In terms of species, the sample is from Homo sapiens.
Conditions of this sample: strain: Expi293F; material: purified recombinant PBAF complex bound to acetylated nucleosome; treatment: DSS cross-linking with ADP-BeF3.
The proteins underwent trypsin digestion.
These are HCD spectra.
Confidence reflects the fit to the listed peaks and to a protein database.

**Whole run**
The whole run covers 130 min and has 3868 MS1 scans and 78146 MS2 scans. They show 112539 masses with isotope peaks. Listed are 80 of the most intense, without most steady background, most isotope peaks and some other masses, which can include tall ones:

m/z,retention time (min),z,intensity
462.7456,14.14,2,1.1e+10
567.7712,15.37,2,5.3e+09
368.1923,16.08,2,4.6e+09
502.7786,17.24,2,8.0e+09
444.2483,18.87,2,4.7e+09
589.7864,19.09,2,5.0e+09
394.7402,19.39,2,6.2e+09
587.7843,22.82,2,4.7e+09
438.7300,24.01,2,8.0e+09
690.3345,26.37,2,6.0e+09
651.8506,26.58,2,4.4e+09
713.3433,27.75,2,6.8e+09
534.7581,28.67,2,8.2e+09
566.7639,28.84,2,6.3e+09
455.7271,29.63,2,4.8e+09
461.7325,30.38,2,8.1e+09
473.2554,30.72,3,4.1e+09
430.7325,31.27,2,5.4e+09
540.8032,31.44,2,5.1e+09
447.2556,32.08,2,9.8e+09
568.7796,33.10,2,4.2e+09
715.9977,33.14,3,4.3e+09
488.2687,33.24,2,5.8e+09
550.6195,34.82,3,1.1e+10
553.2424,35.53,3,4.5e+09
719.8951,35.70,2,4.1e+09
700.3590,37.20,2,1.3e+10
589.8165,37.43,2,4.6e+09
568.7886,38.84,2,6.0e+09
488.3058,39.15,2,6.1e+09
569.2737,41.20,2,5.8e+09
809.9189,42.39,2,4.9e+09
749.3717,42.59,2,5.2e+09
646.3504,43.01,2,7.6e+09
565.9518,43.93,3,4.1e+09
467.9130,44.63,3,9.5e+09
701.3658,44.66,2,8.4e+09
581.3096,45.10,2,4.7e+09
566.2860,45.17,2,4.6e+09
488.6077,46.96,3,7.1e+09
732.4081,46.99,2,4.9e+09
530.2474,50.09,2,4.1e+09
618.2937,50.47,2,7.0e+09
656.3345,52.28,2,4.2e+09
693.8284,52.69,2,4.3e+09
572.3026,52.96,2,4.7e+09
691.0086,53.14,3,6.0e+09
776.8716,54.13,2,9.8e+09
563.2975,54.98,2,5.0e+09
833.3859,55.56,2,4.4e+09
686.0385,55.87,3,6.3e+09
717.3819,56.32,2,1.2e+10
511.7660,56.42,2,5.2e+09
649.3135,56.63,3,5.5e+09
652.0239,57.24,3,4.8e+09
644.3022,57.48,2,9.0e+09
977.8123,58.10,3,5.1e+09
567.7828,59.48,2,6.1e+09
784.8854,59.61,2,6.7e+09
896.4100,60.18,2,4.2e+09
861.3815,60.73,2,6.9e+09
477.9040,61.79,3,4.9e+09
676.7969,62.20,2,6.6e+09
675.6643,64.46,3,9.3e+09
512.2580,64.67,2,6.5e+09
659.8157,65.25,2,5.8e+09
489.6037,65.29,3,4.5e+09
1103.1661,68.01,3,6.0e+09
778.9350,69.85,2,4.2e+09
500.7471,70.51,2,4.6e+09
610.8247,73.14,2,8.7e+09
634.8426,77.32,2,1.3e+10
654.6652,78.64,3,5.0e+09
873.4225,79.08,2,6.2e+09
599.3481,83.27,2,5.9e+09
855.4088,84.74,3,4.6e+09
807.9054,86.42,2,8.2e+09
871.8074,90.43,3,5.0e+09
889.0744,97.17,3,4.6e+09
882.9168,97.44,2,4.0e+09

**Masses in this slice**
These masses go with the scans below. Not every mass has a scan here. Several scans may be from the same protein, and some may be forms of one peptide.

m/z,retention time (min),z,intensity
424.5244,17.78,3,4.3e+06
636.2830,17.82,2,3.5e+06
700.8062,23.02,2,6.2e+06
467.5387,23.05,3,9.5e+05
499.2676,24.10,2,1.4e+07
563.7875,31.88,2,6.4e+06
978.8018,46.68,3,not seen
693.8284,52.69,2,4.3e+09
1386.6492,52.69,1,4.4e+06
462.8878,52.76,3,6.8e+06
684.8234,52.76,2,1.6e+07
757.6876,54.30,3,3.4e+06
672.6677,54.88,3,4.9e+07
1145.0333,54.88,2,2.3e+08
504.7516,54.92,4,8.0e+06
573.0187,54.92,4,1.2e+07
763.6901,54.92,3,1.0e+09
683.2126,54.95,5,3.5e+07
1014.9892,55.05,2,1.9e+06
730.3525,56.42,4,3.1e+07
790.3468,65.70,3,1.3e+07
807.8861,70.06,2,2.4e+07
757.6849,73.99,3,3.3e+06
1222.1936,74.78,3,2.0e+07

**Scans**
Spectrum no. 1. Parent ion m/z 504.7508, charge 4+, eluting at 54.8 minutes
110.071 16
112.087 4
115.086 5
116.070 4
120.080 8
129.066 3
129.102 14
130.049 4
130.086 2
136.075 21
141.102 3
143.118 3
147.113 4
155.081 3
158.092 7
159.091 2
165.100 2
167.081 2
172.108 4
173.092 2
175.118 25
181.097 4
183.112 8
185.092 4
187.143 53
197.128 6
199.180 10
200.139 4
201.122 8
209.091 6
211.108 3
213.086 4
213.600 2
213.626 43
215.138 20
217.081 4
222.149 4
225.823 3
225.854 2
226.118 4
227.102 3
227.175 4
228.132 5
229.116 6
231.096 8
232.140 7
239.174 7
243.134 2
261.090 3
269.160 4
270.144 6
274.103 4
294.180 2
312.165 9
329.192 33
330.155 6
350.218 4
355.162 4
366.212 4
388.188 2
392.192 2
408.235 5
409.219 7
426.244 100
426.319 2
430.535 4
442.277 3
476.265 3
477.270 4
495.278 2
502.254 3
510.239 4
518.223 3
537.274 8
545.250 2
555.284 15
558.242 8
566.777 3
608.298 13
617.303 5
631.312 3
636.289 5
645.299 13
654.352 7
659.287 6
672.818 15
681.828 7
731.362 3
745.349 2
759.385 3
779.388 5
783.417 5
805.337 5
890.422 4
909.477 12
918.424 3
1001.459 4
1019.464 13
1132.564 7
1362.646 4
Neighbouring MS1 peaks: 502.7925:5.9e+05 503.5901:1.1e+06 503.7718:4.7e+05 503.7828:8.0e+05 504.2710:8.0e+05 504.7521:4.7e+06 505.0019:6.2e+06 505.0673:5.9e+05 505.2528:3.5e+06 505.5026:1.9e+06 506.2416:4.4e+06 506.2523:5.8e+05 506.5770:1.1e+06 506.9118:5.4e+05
Sequences that fit:
#1 TLDTAKEMEITEVEPPGR - firm
Protein: Bromodomain-containing protein 7 (BRD7, Q9NPI1)
Interpreted peaks:
- 426.244: y(4)
- 187.143: a(2)
- 213.626: y(4)^2+
- 329.192: y(3)
- 175.118: y(1)
- 215.138: b(2)
- 555.284: y(5)
- 672.818: b(12)-18^2+
- 608.298: b(11)-18^2+
- 1019.464: b(9)
- 312.165: y(3)-17
- 537.274: y(5)-18
- 231.096: int. TE
- 201.122: int. LD-28
- 158.092: y(1)-17
- 681.828: b(12)^2+
- 654.352: y(6)
- 1132.564: b(10)
- 232.140: y(2)
- 409.219: y(4)-17
- 197.128: b(2)-18
- 209.091: int. EP-18
- 229.116: int. LD
- 408.235: y(4)-18
- 617.303: b(11)^2+
- 213.086: int. TE-18
- 510.239: b(9)^2+
- 1001.459: b(9)-18
- 112.087: immonium R-17
- 890.422: b(8)
- 200.139: int. AK
- 1362.646: b(12)
- 217.081: int. DT
- 155.081: int. PG
- 261.090: int. EM
- 566.777: b(10)^2+
- 227.102: int. EP
- 518.223: int. KEME
- 759.385: b(7)
- 731.362: b(13)^2+
- 502.254: b(5)
- 243.134: int. EI
- 173.092: int. TA
- 165.100: y(3)^2+

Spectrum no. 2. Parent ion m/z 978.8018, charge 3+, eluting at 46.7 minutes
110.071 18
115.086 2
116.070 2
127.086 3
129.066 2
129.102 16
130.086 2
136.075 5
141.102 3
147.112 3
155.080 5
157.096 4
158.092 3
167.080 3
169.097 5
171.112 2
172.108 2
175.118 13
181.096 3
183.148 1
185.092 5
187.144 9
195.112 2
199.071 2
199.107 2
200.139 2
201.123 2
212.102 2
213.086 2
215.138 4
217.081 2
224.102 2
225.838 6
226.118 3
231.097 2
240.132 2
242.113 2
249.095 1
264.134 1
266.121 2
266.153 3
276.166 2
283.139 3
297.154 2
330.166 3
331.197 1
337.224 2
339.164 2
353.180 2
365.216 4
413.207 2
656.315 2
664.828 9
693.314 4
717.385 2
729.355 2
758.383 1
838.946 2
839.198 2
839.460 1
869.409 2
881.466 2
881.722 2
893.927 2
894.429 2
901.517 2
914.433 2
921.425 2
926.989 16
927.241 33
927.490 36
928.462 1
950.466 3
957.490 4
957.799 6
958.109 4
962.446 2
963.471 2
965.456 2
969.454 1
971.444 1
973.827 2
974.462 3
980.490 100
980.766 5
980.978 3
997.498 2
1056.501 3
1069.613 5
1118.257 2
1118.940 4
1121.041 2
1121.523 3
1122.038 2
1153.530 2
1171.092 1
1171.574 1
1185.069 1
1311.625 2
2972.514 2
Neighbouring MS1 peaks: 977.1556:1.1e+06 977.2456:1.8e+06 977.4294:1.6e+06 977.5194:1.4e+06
Sequences that fit:
#1 TLDTAKEM(+15.99)EITEVEPPGRLDSSTQDR - good
Protein: Bromodomain-containing protein 7 (BRD7, Q9NPI1)
Interpreted peaks:
- 175.118: y(1)
- 664.828: y(12)^2+
- 187.144: a(2)
- 693.314: y(6)
- 215.138: b(2)
- 330.166: b(3)
- 158.092: y(1)-17
- 950.466: y(17)^2+
- 894.429: y(16)^2+ 13C
- 1311.625: y(12)-17
- 656.315: y(12)-17^2+
- 729.355: y(13)^2+
- 413.207: b(4)-18
- 921.425: y(8)
- 893.927: y(16)^2+

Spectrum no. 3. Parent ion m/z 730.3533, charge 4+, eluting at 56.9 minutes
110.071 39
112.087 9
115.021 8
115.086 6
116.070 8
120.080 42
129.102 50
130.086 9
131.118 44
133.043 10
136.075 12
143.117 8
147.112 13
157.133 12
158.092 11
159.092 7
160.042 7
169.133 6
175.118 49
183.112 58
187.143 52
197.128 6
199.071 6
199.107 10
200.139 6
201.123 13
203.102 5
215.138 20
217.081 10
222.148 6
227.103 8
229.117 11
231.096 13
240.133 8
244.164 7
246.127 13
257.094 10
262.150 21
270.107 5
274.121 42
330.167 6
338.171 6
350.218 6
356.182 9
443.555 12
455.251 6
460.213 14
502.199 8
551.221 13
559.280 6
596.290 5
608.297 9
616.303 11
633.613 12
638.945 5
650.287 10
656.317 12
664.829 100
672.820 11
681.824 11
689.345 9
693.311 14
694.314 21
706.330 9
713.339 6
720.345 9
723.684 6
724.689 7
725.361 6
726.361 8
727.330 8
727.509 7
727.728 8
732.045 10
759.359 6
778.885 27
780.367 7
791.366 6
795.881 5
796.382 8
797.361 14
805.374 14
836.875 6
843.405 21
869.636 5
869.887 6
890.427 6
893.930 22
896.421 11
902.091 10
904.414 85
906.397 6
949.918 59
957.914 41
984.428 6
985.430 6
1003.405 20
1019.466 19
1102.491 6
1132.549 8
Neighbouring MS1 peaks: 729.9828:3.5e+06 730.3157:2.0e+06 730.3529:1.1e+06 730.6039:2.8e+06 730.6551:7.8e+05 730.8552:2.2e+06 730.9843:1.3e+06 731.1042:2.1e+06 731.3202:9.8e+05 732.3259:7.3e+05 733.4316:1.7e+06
Compared with scan 2, the neutral mass is about 16.00 Da lighter. The peaks in common include that scan's b(2), b(3), y(1), y(6), y(12)^2+ and y(16)^2+.
Sequences that fit:
#1 TLDTAKEMEITEVEPPGRLDSSTQDR - good
Protein: Bromodomain-containing protein 7 (BRD7, Q9NPI1)
Interpreted peaks:
- 664.829: y(12)^2+
- 187.143: a(2)
- 175.118: y(1)
- 778.885: y(14)^2+
- 893.930: y(16)^2+
- 843.405: y(15)^2+
- 215.138: b(2)
- 1019.466: b(9)
- 693.311: y(6)
- 443.555: y(12)^3+
- 656.317: y(12)-17^2+
- 672.820: b(12)-18^2+
- 616.303: y(11)^2+
- 158.092: y(1)-17
- 681.824: b(12)^2+
- 902.091: y(24)^3+
- 608.297: b(11)-18^2+
- 112.087: immonium R-17
- 720.345: y(13)-18^2+
- 1132.549: b(10)
- 796.382: b(14)^2+ 13C
- 197.128: b(2)-18
- 330.167: b(3)
- 890.427: b(8)
- 596.290: y(16)^3+
- 795.881: b(14)^2+

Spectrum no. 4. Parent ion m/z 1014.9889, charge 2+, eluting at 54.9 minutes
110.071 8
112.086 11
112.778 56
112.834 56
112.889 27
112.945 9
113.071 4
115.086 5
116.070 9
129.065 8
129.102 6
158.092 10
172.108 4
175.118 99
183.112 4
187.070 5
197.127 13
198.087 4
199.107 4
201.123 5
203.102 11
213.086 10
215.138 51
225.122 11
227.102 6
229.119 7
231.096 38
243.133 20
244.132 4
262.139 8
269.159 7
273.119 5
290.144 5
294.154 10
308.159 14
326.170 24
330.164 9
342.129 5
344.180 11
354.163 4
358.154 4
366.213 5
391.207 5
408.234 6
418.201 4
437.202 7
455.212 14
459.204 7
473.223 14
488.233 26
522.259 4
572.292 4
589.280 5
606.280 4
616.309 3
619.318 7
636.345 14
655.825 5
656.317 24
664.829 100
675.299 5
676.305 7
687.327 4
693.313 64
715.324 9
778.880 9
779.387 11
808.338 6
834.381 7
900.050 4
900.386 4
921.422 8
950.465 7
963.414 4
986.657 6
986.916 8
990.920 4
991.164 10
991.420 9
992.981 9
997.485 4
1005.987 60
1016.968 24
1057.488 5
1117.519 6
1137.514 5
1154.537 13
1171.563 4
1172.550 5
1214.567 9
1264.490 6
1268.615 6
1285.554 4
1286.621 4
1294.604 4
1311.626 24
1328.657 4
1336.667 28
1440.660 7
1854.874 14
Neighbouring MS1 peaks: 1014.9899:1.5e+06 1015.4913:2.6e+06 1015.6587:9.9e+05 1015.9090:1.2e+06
Against scan 3, the neutral mass is about 889.42 Da lighter. Shared peaks include that scan's y(1), y(6), y(11)^2+, y(12)^2+ and y(14)^2+. Shifted by that mass: that scan's b(10) to 243.133 (b(2) here).
Sequences that fit:
#1 EITEVEPPGRLDSSTQDR - firm
Protein: Bromodomain-containing protein 7 (BRD7, Q9NPI1)
Interpreted peaks:
- 664.829: y(12)^2+
- 175.118: y(1)
- 693.313: y(6)
- 1005.987: p-18^2+
- 215.138: a(2)
- 231.096: int. TE
- 1336.667: b(12)
- 326.170: b(3)-18
- 1311.626: y(12)-17
- 656.317: y(12)-17^2+
- 243.133: b(2)
- 473.223: b(4)
- 1854.874: b(17)
- 455.212: b(4)-18
- 636.345: int. PPGRLD
- 203.102: int. TE-28
- 225.122: b(2)-18
- 112.086: immonium R-17
- 344.180: b(3)
- 779.387: y(14)^2+ 13C
- 213.086: int. TE-18
- 158.092: y(1)-17
- 1214.567: y(11)-17
- 330.164: int. TEV
- 778.880: y(14)^2+
- 921.422: y(8)
- 229.119: int. EV
- 950.465: y(17)^2+
- 1440.660: y(13)-17
- 459.204: int. TEVE
- 808.338: y(7)
- 1117.519: y(10)-17
- 227.102: int. EP
- 408.234: int. PPGR
- 655.825: y(12)-18^2+
- 675.299: y(6)-18
- 201.123: int. EV-28
- 273.119: y(2)-17
- 290.144: y(2)
- 199.107: int. EP-28
- 572.292: b(5)
- 1328.657: y(12)
- 418.201: y(3)
- 606.280: y(5)
- 616.309: y(11)^2+

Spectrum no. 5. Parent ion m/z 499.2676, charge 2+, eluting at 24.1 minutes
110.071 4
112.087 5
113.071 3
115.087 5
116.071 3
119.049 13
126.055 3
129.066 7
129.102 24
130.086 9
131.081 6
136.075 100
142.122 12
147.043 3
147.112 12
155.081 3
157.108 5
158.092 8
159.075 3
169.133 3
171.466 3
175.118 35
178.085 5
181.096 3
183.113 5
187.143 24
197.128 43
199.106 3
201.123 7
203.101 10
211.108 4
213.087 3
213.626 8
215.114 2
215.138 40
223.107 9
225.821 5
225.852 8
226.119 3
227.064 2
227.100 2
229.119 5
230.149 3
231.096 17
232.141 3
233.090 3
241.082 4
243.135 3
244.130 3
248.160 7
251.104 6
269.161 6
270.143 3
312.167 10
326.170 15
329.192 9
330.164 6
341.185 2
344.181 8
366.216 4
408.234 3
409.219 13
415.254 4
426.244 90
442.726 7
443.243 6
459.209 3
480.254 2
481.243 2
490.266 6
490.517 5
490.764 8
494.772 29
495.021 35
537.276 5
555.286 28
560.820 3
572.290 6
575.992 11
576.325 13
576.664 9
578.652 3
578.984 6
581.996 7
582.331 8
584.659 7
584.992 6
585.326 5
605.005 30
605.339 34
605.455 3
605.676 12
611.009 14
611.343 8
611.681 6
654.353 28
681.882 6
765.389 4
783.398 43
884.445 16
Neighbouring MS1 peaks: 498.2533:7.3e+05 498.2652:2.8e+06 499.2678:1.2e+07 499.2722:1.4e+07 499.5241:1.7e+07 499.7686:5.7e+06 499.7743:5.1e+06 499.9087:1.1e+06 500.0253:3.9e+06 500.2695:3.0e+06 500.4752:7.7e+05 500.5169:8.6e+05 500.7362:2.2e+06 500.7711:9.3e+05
Relative to scan 1, this peptide measures about 1018.45 Da lighter. Recurring here: scan 1's y(1), y(2), y(3), y(4), y(4)^2+, y(5) and y(6).
Sequences that fit:
#1 ITEVEPPGR - firm
Protein: Bromodomain-containing protein 7 (BRD7, Q9NPI1)
Interpreted peaks:
- 426.244: y(4)
- 197.128: b(2)-18
- 783.398: y(7)
- 215.138: b(2)
- 175.118: y(1)
- 654.353: y(6)
- 555.286: y(5)
- 187.143: a(2)
- 231.096: int. TE
- 884.445: y(8)
- 326.170: b(3)-18
- 409.219: y(4)-17
- 312.167: y(3)-17
- 203.101: int. TE-28
- 329.192: y(3)
- 213.626: y(4)^2+
- 158.092: y(1)-17
- 344.181: b(3)
- 201.123: int. EV-28
- 442.726: y(8)^2+
- 490.266: p-18^2+
- 572.290: b(5)
- 330.164: int. TEV
- 112.087: immonium R-17
- 229.119: int. EV
- 537.276: y(5)-18
- 157.108: y(1)-18
- 765.389: y(7)-18
- 211.108: int. EV-18
- 408.234: y(4)-18
- 459.209: int. TEVE
- 155.081: int. PG
- 232.141: y(2)
- 199.106: int. EP-28
- 213.087: int. TE-18
- 227.100: int. EP
- 215.114: y(2)-17

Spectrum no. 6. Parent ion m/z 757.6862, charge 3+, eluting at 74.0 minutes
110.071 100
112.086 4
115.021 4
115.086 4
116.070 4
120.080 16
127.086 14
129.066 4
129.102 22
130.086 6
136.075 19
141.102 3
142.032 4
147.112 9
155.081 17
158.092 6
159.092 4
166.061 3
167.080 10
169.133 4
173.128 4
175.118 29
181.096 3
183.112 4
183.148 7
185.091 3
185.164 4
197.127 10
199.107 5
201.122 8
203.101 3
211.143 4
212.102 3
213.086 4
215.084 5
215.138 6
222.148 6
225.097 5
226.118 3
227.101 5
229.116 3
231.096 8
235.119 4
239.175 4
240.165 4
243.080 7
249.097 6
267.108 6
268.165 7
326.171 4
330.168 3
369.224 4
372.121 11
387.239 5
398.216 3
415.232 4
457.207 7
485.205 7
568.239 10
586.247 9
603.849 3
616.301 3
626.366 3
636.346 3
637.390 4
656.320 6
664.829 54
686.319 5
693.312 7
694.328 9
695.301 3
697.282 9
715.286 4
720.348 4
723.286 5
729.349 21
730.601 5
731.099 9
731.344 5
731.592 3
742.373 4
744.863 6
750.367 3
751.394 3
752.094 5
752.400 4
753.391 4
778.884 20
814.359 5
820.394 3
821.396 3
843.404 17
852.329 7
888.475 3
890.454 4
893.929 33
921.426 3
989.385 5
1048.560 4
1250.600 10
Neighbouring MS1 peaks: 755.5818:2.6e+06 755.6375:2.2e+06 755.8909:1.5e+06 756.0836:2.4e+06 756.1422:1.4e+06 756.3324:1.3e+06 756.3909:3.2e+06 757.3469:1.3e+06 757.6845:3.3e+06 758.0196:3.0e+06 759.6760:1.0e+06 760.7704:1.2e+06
Relative to scan 4, this peptide measures about 242.07 Da heavier. The peaks in common include that scan's y(1), y(6), y(8), y(11)^2+, y(12)^2+ and y(14)^2+. Shifted by that mass: scan 4's b(2) to 485.205 (b(4) here), b(3) to 586.247 (b(5) here), b(5) to 814.359 (b(7) here).
Sequences that fit:
#1 (-18.01)-EMEITEVEPPGRLDSSTQDR - fair
Protein: Bromodomain-containing protein 7 (BRD7, Q9NPI1), if the peptide is right
Interpreted peaks:
- 664.829: y(12)^2+
- 893.929: y(16)^2+
- 175.118: y(1)
- 729.349: y(13)^2+
- 778.884: y(14)^2+
- 843.404: y(15)^2+
- 372.121: b(3)
- 568.239: b(5)-18
- 586.247: b(5)
- 697.282: b(6)-18
- 485.205: b(4)
- 693.312: y(6)
- 457.207: a(4)
- 243.080: b(2)
- 158.092: y(1)-17
- 656.320: y(12)-17^2+
- 814.359: b(7)
- 215.084: a(2)
- 112.086: immonium R-17
- 720.348: y(13)-18^2+
- 326.171: int. VEP
- 616.301: y(11)^2+
- 636.346: int. PPGRLD
- 921.426: y(8)

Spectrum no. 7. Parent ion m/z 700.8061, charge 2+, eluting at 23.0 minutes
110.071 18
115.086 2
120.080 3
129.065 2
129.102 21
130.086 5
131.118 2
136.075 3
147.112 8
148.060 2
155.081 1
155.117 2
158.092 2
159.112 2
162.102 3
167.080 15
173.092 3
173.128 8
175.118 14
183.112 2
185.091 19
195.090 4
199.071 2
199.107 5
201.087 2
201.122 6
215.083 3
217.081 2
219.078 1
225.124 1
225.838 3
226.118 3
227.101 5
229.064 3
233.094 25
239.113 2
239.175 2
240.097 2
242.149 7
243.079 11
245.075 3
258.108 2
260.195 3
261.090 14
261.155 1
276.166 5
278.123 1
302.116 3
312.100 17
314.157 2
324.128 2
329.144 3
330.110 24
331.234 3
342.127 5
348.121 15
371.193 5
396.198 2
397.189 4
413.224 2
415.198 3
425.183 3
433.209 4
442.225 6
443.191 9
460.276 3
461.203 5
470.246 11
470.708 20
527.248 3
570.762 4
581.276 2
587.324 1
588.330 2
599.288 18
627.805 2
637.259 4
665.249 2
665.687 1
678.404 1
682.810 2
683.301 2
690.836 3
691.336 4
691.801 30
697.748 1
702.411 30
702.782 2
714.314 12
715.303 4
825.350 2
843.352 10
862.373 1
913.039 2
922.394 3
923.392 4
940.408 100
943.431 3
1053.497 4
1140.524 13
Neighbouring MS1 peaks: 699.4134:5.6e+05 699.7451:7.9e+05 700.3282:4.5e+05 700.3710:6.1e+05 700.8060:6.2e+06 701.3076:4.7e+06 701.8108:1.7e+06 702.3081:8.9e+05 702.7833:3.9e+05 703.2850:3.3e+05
Sequences that fit:
#1 EMSLPEDEGHTR - firm
Protein: Bromodomain-containing protein 7 (BRD7, Q9NPI1)
Interpreted peaks:
- 940.408: y(8)
- 691.801: p-18^2+
- 233.094: a(2)
- 330.110: b(3)-18
- 470.708: y(8)^2+
- 599.288: y(5)
- 110.071: immonium H
- 348.121: b(3)
- 261.090: b(2)
- 175.118: y(1)
- 1140.524: y(10)
- 714.314: y(6)
- 470.246: y(4)
- 243.079: b(2)-18
- 843.352: y(7)
- 443.191: b(4)-18
- 173.128: int. SL-28
- 201.122: int. SL
- 342.127: int. PED
- 461.203: b(4)
- 276.166: y(2)
- 199.107: int. PE-28
- 227.101: int. PE
- 570.762: y(10)^2+
- 1053.497: y(9)
- 433.209: a(4)
- 527.248: y(9)^2+
- 922.394: y(8)-18
- 245.075: int. ED
- 158.092: y(1)-17
- 239.113: int. HT
- 324.128: int. EGH
- 413.224: y(3)
- 183.112: int. SL-18
- 217.081: int. ED-28
- 581.276: y(5)-18
- 396.198: y(3)-17
- 825.350: y(7)-18
- 665.249: int. PEDEGH
- 219.078: int. MS

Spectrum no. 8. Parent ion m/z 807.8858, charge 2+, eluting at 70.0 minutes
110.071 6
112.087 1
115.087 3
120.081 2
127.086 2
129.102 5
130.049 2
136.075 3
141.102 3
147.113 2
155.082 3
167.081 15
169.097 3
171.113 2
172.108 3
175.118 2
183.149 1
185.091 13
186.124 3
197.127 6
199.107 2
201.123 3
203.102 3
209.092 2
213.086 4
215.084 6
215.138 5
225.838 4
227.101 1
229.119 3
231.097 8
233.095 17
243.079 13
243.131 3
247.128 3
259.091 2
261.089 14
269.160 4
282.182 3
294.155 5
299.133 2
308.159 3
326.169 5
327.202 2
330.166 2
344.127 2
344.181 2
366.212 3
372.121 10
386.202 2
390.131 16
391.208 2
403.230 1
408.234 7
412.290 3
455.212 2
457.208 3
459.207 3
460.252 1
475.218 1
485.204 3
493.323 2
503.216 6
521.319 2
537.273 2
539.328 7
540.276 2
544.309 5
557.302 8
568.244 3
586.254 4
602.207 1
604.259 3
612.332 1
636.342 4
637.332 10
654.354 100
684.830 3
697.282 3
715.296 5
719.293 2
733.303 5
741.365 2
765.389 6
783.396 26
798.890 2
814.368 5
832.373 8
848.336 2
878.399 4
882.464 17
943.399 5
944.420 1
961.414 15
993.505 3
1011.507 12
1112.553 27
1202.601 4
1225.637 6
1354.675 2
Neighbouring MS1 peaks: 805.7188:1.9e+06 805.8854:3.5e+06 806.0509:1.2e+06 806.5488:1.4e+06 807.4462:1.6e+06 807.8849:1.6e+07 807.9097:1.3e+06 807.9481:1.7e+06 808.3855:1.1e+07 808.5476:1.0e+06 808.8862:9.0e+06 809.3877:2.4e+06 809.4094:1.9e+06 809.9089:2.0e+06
Sequences that fit:
#1 EMEITEVEPPGRLD - firm
Protein: Bromodomain-containing protein 7 (BRD7, Q9NPI1)
Interpreted peaks:
- 654.354: y(6)
- 1112.553: y(10)
- 783.396: y(7)
- 882.464: y(8)
- 233.095: a(2)
- 390.131: b(3)
- 961.414: b(8)
- 261.089: b(2)
- 243.079: b(2)-18
- 1011.507: y(9)
- 637.332: y(6)-17
- 372.121: b(3)-18
- 231.097: int. TE
- 557.302: y(5)
- 832.373: b(7)
- 408.234: int. PPGR
- 197.127: int. IT-18
- 1225.637: y(11)
- 765.389: y(7)-18
- 503.216: b(4)
- 326.169: int. VEP
- 715.296: b(6)-18
- 733.303: b(6)
- 215.138: int. IT
- 943.399: b(8)-18
- 814.368: b(7)-18
- 213.086: int. TE-18
- 636.342: y(6)-18
- 586.254: b(5)-18
- 485.204: b(4)-18
- 604.259: b(5)
- 243.131: int. EI
- 459.207: int. TEVE
- 155.082: int. PG
- 993.505: y(9)-18
- 684.830: b(12)^2+
- 308.159: int. VEP-18
- 229.119: y(2)-18
- 247.128: y(2)
- 203.102: int. TE-28
- 1354.675: y(12)
- 330.166: int. TEV
- 741.365: b(13)^2+
- 540.276: y(5)-17
- 455.212: int. EVEP
- 521.319: int. PPGRL
- 344.181: int. EIT
- 127.086: int. PG-28
- 209.092: int. EP-18
- 199.107: int. EP-28
- 386.202: y(3)-17
- 475.218: a(4)
- 460.252: y(4)
- 403.230: y(3)
- 227.101: int. EP
- 112.087: immonium R-17

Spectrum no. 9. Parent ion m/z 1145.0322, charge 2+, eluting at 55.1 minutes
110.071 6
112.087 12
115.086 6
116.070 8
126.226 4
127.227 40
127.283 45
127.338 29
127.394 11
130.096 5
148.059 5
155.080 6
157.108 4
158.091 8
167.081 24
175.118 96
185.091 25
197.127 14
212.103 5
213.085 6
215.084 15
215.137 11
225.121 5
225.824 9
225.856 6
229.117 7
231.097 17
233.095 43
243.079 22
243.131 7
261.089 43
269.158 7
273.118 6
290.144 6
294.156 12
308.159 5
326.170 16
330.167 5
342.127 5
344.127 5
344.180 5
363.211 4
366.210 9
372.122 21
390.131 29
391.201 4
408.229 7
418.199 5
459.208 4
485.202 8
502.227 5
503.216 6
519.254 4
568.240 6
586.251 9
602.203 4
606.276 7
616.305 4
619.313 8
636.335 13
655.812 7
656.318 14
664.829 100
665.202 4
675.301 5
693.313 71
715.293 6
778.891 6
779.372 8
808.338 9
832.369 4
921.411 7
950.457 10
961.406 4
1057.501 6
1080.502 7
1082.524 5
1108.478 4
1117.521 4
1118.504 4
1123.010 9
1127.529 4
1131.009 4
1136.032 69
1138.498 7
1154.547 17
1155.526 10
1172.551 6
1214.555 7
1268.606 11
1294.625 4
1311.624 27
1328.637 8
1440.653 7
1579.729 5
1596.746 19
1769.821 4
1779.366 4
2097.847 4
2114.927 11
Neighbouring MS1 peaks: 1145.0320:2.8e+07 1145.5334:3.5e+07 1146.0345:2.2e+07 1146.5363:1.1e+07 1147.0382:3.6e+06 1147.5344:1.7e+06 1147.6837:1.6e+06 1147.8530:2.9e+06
Relative to scan 4, the neutral mass is about 260.09 Da heavier. Recurring here: scan 4's y(6), y(7), y(8), y(11)^2+, y(12), y(12)^2+, y(14)^2+ and y(17)^2+. Shifted by that mass: that scan's b(2) to 503.216 (b(4) here), b(5) to 832.369 (b(7) here), b(12) to 1596.746 (b(14) here), b(17) to 2114.927 (b(19) here).
Sequences that fit:
#1 EMEITEVEPPGRLDSSTQDR - firm
Protein: Bromodomain-containing protein 7 (BRD7, Q9NPI1)
Interpreted peaks:
- 664.829: y(12)^2+
- 175.118: y(1)
- 693.313: y(6)
- 1136.032: p-18^2+
- 233.095: a(2)
- 261.089: b(2)
- 390.131: b(3)
- 1311.624: y(12)-17
- 243.079: b(2)-18
- 372.122: b(3)-18
- 1596.746: b(14)
- 231.097: int. TE
- 326.170: int. VEP
- 197.127: int. IT-18
- 656.318: y(12)-17^2+
- 112.087: immonium R-17
- 215.137: int. IT
- 2114.927: b(19)
- 1155.526: b(10)
- 950.457: y(17)^2+
- 586.251: b(5)-18
- 808.338: y(7)
- 158.091: y(1)-17
- 1328.637: y(12)
- 485.202: b(4)-18
- 921.411: y(8)
- 1214.555: y(11)-17
- 1440.653: y(13)-17
- 655.812: y(12)-18^2+
- 1080.502: y(19)^2+
- 229.117: int. EV
- 243.131: int. EI
- 606.276: y(5)
- 408.229: int. PPGR
- 213.085: int. TE-18
- 778.891: y(14)^2+
- 155.080: int. PG
- 715.293: b(6)-18
- 290.144: y(2)
- 273.118: y(2)-17
- 503.216: b(4)
- 330.167: int. TEV
- 418.199: y(3)
- 308.159: int. VEP-18
- 675.301: y(6)-18
- 502.227: y(4)-17
- 344.180: int. EIT
- 225.121: int. EI-18
- 1579.729: b(14)-17
- 832.369: b(7)
- 1117.521: y(10)-17
- 1769.821: y(16)-17
- 157.108: y(1)-18
- 459.208: int. TEVE
- 519.254: y(4)
- 961.406: b(8)
- 616.305: y(11)^2+
- 1127.529: a(10)

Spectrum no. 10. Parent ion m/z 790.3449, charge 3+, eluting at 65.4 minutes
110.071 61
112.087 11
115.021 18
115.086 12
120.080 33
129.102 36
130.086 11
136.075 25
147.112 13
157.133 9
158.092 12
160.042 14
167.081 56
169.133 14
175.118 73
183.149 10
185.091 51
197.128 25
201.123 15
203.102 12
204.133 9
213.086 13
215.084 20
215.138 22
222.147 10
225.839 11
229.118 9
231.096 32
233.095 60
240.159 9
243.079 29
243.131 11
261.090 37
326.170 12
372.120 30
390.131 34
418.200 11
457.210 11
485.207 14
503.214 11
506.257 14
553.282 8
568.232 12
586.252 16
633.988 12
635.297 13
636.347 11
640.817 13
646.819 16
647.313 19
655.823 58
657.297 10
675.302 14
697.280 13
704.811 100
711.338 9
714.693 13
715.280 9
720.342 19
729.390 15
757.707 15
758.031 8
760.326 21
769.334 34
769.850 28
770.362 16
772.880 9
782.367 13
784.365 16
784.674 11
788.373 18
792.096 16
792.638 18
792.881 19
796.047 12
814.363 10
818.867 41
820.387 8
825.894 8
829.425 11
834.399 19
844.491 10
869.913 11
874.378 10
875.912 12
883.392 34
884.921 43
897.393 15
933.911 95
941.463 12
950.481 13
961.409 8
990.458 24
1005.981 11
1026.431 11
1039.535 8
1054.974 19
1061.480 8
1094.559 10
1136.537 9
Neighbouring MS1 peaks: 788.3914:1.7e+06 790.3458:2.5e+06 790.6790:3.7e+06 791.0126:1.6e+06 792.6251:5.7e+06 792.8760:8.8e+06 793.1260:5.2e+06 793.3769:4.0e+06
Sequences that fit:
#1 EMEITEVEPPGRLDS(+79.97)STQDR - tentative
#2 EMEITEVEPPGRLDSS(+79.97)TQDR - tentative
#3 EMEITEVEPPGRLDSST(+79.97)QDR - speculative
Protein: Bromodomain-containing protein 7 (BRD7, Q9NPI1)
Interpreted peaks under the best match:
- 704.811: y(12)^2+
- 933.911: y(16)^2+
- 175.118: y(1)
- 233.095: a(2)
- 655.823: y(12)-98^2+
- 884.921: y(16)-98^2+
- 818.867: y(14)^2+
- 261.090: b(2)
- 883.392: y(15)^2+
- 769.334: y(13)^2+
- 390.131: b(3)
- 231.096: int. TE
- 372.120: b(3)-18
- 243.079: b(2)-18
- 197.128: int. IT-18
- 990.458: y(17)^2+
- 215.138: int. IT
- 760.326: y(13)-18^2+
- 720.342: y(13)-98^2+
- 834.399: y(15)-98^2+
- 1054.974: y(18)^2+
- 586.252: b(5)-18
- 201.123: int. EV-28
- 675.302: y(6)-98
- 485.207: b(4)-18
- 213.086: int. TE-18
- 941.463: y(17)-98^2+
- 203.102: int. TE-28
- 326.170: int. VEP
- 158.092: y(1)-17
- 636.347: int. PPGRLD
- 418.200: y(3)
- 1005.981: y(18)-98^2+
- 503.214: b(4)
- 112.087: immonium R-17
- 243.131: int. EI
- 784.674: p-17^3+
- 874.378: y(15)-18^2+
- 814.363: b(7)-18
- 229.118: int. EV
- 961.409: b(8)

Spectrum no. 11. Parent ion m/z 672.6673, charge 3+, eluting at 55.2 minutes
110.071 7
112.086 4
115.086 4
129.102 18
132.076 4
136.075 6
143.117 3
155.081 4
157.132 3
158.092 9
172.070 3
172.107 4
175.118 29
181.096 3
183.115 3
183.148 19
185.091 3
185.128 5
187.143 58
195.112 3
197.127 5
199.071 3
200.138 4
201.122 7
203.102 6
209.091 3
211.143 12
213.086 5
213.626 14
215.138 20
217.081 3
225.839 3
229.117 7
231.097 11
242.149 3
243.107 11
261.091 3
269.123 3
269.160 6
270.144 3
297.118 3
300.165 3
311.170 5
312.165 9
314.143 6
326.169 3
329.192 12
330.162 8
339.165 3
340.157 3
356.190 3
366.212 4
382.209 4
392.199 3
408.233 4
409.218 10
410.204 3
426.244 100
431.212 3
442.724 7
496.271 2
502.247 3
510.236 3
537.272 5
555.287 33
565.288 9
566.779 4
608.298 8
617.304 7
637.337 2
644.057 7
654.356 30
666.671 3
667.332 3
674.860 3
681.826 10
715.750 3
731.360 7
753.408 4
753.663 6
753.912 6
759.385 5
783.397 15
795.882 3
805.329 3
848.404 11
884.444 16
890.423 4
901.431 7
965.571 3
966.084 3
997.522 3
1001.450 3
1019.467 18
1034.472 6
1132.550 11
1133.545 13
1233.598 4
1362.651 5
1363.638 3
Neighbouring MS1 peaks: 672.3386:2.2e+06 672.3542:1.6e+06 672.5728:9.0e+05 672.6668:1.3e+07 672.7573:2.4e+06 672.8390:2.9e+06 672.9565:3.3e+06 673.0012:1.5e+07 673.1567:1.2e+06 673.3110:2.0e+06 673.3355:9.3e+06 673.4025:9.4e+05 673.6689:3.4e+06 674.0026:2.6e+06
Same neutral mass as scan 1, in a different charge state and at about the same time. Recurring here: that scan's b(12)^2+, b(13)^2+, y(1), y(3), y(4), y(4)^2+, y(5) and y(6).
Sequences that fit:
#1 TLDTAKEMEITEVEPPGR - firm
Protein: Bromodomain-containing protein 7 (BRD7, Q9NPI1)
Interpreted peaks:
- 426.244: y(4)
- 187.143: a(2)
- 555.287: y(5)
- 654.356: y(6)
- 175.118: y(1)
- 215.138: b(2)
- 1019.467: b(9)
- 884.444: y(8)
- 783.397: y(7)
- 213.626: y(4)^2+
- 1133.545: b(10) 13C
- 329.192: y(3)
- 1132.550: b(10)
- 231.097: int. TE
- 681.826: b(12)^2+
- 409.218: y(4)-17
- 312.165: y(3)-17
- 158.092: y(1)-17
- 608.298: b(11)-18^2+
- 330.162: b(3)
- 901.431: y(16)^2+
- 229.117: int. LD
- 731.360: b(13)^2+
- 201.122: int. LD-28
- 442.724: y(8)^2+
- 617.304: b(11)^2+
- 203.102: int. TE-28
- 759.385: b(7)
- 1362.651: b(12)
- 537.272: y(5)-18
- 197.127: b(2)-18
- 213.086: int. TE-18
- 566.779: b(10)^2+
- 1233.598: b(11)
- 890.423: b(8)
- 155.081: int. PG
- 200.138: int. AK
- 112.086: immonium R-17
- 408.233: y(4)-18
- 510.236: b(9)^2+
- 795.882: b(14)^2+
- 1001.450: b(9)-18
- 502.247: b(5)
- 431.212: b(4)
- 392.199: y(7)^2+
- 997.522: y(9)
- 199.071: int. DT-18
- 261.091: int. EM
- 326.169: int. VEP
- 195.112: int. PP
- 217.081: int. DT

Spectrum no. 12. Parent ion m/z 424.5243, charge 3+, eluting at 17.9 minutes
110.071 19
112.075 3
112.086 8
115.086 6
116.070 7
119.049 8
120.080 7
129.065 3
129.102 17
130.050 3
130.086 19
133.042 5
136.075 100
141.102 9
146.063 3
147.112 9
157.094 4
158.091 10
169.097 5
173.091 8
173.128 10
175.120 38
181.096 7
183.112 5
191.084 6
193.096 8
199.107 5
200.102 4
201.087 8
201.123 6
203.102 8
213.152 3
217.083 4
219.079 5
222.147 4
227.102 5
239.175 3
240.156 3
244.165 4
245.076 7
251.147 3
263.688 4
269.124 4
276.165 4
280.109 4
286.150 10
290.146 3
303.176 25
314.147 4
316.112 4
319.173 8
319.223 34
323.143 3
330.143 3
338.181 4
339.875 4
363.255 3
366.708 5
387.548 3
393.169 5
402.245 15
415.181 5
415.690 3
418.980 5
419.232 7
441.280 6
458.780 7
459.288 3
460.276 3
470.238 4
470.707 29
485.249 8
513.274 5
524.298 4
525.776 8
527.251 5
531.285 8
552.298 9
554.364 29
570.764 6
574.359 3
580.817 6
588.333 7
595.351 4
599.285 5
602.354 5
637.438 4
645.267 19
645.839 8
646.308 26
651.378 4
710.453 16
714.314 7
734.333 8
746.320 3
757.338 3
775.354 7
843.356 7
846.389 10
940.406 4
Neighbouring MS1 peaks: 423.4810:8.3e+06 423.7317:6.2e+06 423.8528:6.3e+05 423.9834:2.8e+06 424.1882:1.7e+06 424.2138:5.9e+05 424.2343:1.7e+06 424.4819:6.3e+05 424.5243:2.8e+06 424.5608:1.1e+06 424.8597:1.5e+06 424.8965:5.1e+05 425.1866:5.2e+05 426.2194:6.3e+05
Against scan 7, the neutral mass is about 129.05 Da lighter. The peaks in common include scan 7's y(2), y(5), y(6), y(7), y(8), y(8)^2+, y(9)^2+ and y(10)^2+. Moved by the same mass: scan 7's b(3) to 219.079 (b(2) here).
Sequences that fit:
#1 MSLPEDEGHTR - firm
Protein: Bromodomain-containing protein 7 (BRD7, Q9NPI1)
Interpreted peaks:
- 175.120: y(1)
- 470.707: y(8)^2+
- 110.071: immonium H
- 158.091: y(1)-17
- 112.086: immonium R-17
- 843.356: y(7)
- 714.314: y(6)
- 191.084: a(2)
- 570.764: y(10)^2+
- 527.251: y(9)^2+
- 599.285: y(5)
- 219.079: b(2)
- 940.406: y(8)
- 276.165: y(2)

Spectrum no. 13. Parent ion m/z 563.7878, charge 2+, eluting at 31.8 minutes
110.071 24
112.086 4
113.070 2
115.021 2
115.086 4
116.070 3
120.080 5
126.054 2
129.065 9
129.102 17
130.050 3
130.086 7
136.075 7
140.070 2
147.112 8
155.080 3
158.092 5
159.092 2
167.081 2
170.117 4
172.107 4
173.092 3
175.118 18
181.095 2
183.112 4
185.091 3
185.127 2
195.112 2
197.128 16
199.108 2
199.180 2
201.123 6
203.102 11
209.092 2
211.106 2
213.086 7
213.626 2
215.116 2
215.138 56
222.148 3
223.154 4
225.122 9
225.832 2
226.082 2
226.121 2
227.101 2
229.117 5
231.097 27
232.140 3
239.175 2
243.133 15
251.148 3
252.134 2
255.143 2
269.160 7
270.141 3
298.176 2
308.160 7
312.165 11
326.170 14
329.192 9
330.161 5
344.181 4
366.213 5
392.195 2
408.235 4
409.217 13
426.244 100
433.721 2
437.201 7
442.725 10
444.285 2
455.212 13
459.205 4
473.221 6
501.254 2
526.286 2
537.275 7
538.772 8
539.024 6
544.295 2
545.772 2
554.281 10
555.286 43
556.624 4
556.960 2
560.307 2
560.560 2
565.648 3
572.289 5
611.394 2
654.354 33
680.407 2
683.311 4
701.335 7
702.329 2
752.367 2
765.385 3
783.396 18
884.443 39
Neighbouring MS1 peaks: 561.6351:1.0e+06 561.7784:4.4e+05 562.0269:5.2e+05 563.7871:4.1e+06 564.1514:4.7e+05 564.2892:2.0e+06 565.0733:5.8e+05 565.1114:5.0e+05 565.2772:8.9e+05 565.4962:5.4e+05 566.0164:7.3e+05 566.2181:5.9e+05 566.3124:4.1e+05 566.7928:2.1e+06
Relative to scan 5, this peptide measures about 129.04 Da heavier. Shared peaks include scan 5's y(2), y(3), y(4), y(5), y(6), y(7), y(8) and y(8)^2+. Moved by the same mass: scan 5's b(2) to 344.181 (b(3) here), b(3) to 473.221 (b(4) here), b(5) to 701.335 (b(6) here).
Sequences that fit:
#1 EITEVEPPGR - firm
Protein: Bromodomain-containing protein 7 (BRD7, Q9NPI1)
Interpreted peaks:
- 426.244: y(4)
- 215.138: a(2)
- 555.286: y(5)
- 884.443: y(8)
- 654.354: y(6)
- 231.097: int. TE
- 175.118: y(1)
- 783.396: y(7)
- 243.133: b(2)
- 326.170: b(3)-18
- 409.217: y(4)-17
- 455.212: b(4)-18
- 312.165: y(3)-17
- 203.102: int. TE-28
- 442.725: y(8)^2+
- 554.281: b(5)-18
- 329.192: y(3)
- 225.122: b(2)-18
- 701.335: b(6)
- 537.275: y(5)-18
- 213.086: int. TE-18
- 473.221: b(4)
- 201.123: int. EV-28
- 158.092: y(1)-17
- 229.117: int. EV
- 572.289: b(5)
- 459.205: int. TEVE
- 112.086: immonium R-17
- 344.181: b(3)
- 408.235: y(4)-18
- 155.080: int. PG
- 765.385: y(7)-18
- 232.140: y(2)
- 215.116: y(2)-17
- 227.101: int. EP
- 199.108: int. EP-28
- 211.106: int. EV-18
- 209.092: int. EP-18
- 544.295: a(5)
- 433.721: y(8)-18^2+
- 195.112: int. PP
- 252.134: int. PPG

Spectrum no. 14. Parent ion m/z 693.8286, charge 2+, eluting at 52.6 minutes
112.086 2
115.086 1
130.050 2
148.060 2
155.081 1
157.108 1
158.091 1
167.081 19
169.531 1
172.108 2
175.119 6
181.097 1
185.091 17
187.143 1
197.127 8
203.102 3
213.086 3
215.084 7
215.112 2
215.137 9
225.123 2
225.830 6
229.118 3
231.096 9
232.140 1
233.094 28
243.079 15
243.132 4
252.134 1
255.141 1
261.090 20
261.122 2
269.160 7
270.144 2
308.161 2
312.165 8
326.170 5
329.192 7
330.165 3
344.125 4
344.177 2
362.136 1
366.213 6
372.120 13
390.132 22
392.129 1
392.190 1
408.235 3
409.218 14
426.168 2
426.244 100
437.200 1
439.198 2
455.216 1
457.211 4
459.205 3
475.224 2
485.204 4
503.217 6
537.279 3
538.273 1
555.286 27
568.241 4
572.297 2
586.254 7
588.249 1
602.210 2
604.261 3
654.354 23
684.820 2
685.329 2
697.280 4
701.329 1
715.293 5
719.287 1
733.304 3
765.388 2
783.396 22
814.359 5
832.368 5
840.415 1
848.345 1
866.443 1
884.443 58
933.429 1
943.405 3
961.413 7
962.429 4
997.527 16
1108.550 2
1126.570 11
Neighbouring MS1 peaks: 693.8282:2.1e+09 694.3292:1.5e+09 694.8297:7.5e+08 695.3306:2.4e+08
Against scan 8, the neutral mass is about 228.11 Da lighter. Shared peaks include that scan's b(2), b(3), b(4), b(5), b(6), b(7) and b(8). Moved by the same mass: that scan's y(3) to 175.119 (y(1) here), y(4) to 232.140 (y(2) here), y(5) to 329.192 (y(3) here), y(6) to 426.244 (y(4) here), y(7) to 555.286 (y(5) here).
Sequences that fit:
#1 EMEITEVEPPGR - firm
Protein: Bromodomain-containing protein 7 (BRD7, Q9NPI1)
Interpreted peaks:
- 426.244: y(4)
- 884.443: y(8)
- 233.094: a(2)
- 555.286: y(5)
- 654.354: y(6)
- 783.396: y(7)
- 390.132: b(3)
- 261.090: b(2)
- 997.527: y(9)
- 243.079: b(2)-18
- 409.218: y(4)-17
- 372.120: b(3)-18
- 1126.570: y(10)
- 215.137: int. IT
- 231.096: int. TE
- 312.165: y(3)-17
- 197.127: int. IT-18
- 329.192: y(3)
- 961.413: b(8)
- 586.254: b(5)-18
- 175.119: y(1)
- 503.217: b(4)
- 326.170: int. VEP
- 715.293: b(6)-18
- 814.359: b(7)-18
- 832.368: b(7)
- 485.204: b(4)-18
- 243.132: int. EI
- 733.304: b(6)
- 408.235: y(4)-18
- 330.165: int. TEV
- 213.086: int. TE-18
- 943.405: b(8)-18
- 537.279: y(5)-18
- 604.261: b(5)
- 459.205: int. TEVE
- 229.118: int. EV
- 203.102: int. TE-28
- 344.177: int. EIT
- 765.388: y(7)-18
- 308.161: int. VEP-18
- 112.086: immonium R-17
- 215.112: y(2)-17
- 684.820: p-18^2+
- 225.123: int. EI-18
- 1108.550: y(10)-18
- 155.081: int. PG
- 158.091: y(1)-17
- 252.134: int. PPG
- 232.140: y(2)
- 187.143: int. IT-28
- 157.108: y(1)-18
- 362.136: a(3)

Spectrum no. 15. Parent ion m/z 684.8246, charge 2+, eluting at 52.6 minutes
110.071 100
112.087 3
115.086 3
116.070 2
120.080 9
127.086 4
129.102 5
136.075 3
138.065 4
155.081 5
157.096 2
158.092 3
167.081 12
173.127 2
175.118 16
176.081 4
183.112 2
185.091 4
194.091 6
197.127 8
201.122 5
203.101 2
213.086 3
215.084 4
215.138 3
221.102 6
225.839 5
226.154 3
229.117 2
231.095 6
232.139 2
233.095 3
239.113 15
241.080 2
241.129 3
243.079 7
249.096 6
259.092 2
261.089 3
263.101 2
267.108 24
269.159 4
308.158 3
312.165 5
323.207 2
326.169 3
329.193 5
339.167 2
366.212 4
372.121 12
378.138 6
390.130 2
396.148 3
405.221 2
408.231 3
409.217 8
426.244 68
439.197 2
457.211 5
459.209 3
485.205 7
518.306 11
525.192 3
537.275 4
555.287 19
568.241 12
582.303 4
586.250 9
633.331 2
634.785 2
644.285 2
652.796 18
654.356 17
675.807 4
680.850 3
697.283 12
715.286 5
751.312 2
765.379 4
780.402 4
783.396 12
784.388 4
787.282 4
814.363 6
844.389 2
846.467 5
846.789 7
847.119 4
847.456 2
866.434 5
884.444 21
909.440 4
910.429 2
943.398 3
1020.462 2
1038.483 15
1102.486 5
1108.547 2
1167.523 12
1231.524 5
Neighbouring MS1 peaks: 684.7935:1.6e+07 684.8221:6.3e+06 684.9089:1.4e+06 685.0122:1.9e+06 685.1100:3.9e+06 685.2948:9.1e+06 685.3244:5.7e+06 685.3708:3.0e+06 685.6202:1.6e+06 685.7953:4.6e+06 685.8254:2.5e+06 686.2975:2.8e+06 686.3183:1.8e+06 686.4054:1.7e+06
Relative to scan 14, this peptide measures about 18.01 Da lighter. Recurring here: scan 14's y(1), y(2), y(3), y(4), y(5), y(6), y(7) and y(8). Shifted by that mass: that scan's b(3) to 372.121, b(4) to 485.205, b(5) to 586.250, b(6) to 715.286, b(7) to 814.363.
Sequences that fit:
#1 EME(-18.01)ITEVEPPGR - tentative
#2 EMEIT(-18.01)EVEPPGR - speculative
Protein: Bromodomain-containing protein 7 (BRD7, Q9NPI1), if the peptide is right
Interpreted peaks under the best match:
- 426.244: y(4)
- 884.444: y(8)
- 555.287: y(5)
- 654.356: y(6)
- 175.118: y(1)
- 783.396: y(7)
- 697.283: b(6)-18
- 372.121: b(3)
- 568.241: b(5)-18
- 586.250: b(5)
- 409.217: y(4)-17
- 243.079: b(2)-18
- 485.205: b(4)
- 814.363: b(7)
- 329.193: y(3)
- 312.165: y(3)-17
- 866.434: y(8)-18
- 457.211: a(4)
- 715.286: b(6)
- 537.275: y(5)-18
- 765.379: y(7)-18
- 158.092: y(1)-17
- 459.209: int. TEVE
- 943.398: b(8)
- 233.095: a(2)
- 112.087: immonium R-17
- 308.158: int. E(-18.01)IT-18
- 326.169: int. E(-18.01)IT
- 408.231: y(4)-18
- 261.089: b(2)
- 232.139: y(2)
- 1108.547: y(10)

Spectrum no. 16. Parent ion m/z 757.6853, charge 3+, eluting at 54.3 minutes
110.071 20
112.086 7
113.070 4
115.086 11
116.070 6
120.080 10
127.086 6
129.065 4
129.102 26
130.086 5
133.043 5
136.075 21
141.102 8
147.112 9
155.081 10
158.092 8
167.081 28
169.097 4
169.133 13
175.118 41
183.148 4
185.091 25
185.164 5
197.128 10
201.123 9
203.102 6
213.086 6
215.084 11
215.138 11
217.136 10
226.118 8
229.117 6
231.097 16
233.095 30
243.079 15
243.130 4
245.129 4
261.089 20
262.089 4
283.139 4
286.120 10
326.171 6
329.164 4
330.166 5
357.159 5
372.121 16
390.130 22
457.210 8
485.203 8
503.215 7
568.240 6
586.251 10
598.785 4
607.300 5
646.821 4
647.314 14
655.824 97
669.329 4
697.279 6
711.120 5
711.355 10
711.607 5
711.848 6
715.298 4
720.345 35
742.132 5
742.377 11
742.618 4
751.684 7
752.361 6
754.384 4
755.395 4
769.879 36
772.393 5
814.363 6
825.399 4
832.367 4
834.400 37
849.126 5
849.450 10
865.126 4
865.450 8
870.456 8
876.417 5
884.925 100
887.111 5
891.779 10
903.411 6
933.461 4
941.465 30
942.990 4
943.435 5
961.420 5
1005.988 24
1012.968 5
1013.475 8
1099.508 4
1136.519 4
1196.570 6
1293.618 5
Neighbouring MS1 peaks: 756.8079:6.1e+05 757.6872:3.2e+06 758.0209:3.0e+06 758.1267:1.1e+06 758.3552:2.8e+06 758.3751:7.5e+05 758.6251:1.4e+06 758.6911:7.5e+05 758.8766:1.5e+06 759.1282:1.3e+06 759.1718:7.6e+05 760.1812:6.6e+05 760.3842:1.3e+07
Sequences that fit:
#1 EMEITEVEPPGRLD(-18.01)SSTQDR - speculative
#2 EMEITEVEPPGRLDSSTQD(-18.01)R - speculative
#3 EMEITEVEPPGRLDSST(-18.01)QDR - speculative
#4 EMEITEVEPPGRLDS(-18.01)STQDR - speculative
Protein: Bromodomain-containing protein 7 (BRD7, Q9NPI1), if the peptide is right
Interpreted peaks under the best match:
- 884.925: y(16)^2+
- 655.824: y(12)^2+
- 175.118: y(1)
- 834.400: y(15)^2+
- 769.879: y(14)^2+
- 720.345: y(13)^2+
- 941.465: y(17)^2+
- 233.095: a(2)
- 1005.988: y(18)^2+
- 390.130: b(3)
- 261.089: b(2)
- 231.097: int. TE
- 372.121: b(3)-18
- 243.079: b(2)-18
- 647.314: y(12)-17^2+
- 215.138: int. IT
- 155.081: int. PG
- 197.128: int. IT-18
- 586.251: b(5)-18
- 201.123: int. EV-28
- 485.203: b(4)-18
- 158.092: y(1)-17
- 503.215: b(4)
- 751.684: p-18^3+
- 112.086: immonium R-17
- 127.086: int. PG-28
- 814.363: b(7)-18
- 1196.570: y(11)-17
- 203.102: int. TE-28
- 326.171: int. VEP
- 903.411: y(8)
- 229.117: int. EV
- 213.086: int. TE-18
- 1293.618: y(12)-17
- 330.166: int. TEV
- 876.417: y(16)-17^2+
- 961.420: b(8)
- 607.300: y(11)^2+
- 715.298: b(6)-18
- 832.367: b(7)
- 646.821: y(12)-18^2+
- 1099.508: y(10)-17
- 598.785: y(11)-17^2+
- 825.399: y(15)-18^2+

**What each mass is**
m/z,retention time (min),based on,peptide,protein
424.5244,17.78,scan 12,MSLPEDEGHTR,BRD7
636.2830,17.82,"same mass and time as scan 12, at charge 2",MSLPEDEGHTR,BRD7
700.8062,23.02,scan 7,EMSLPEDEGHTR,BRD7
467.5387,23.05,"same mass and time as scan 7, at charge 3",EMSLPEDEGHTR,BRD7
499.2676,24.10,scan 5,ITEVEPPGR,BRD7
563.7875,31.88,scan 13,EITEVEPPGR,BRD7
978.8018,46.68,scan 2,TLDTAKEM(+15.99)EITEVEPPGRLDSSTQDR,BRD7
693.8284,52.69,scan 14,EMEITEVEPPGR,BRD7
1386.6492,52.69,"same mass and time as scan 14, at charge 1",EMEITEVEPPGR,BRD7
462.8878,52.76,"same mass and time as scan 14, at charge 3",EMEITEVEPPGR,BRD7
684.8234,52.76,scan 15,EME(-18.01)ITEVEPPGR (uncertain),"BRD7, if the peptide is right"
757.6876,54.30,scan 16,EMEITEVEPPGRLD(-18.01)SSTQDR (only a guess),"BRD7, if the peptide is right"
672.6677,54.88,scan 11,TLDTAKEMEITEVEPPGR,BRD7
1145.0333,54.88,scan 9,EMEITEVEPPGRLDSSTQDR,BRD7
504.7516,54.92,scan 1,TLDTAKEMEITEVEPPGR,BRD7
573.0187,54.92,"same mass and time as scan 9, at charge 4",EMEITEVEPPGRLDSSTQDR,BRD7
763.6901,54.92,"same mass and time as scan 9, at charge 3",EMEITEVEPPGRLDSSTQDR,BRD7
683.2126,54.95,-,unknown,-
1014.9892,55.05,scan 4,EITEVEPPGRLDSSTQDR,BRD7
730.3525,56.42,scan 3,TLDTAKEMEITEVEPPGRLDSSTQDR,BRD7
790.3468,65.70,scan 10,EMEITEVEPPGRLDS(+79.97)STQDR (site uncertain),BRD7
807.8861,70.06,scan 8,EMEITEVEPPGRLD,BRD7
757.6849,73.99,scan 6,(-18.01)-EMEITEVEPPGRLDSSTQDR (uncertain),"BRD7, if the peptide is right"
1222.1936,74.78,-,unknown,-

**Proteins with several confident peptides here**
- Scans 1, 2, 3, 4, 5, 7, 8, 9, 10, 11, 12, 13 and 14: 10 peptides of Bromodomain-containing protein 7 (BRD7, Q9NPI1). These scans cover residues 480-517 of its 651 residues. Scans 6, 15 and 16 may belong here too.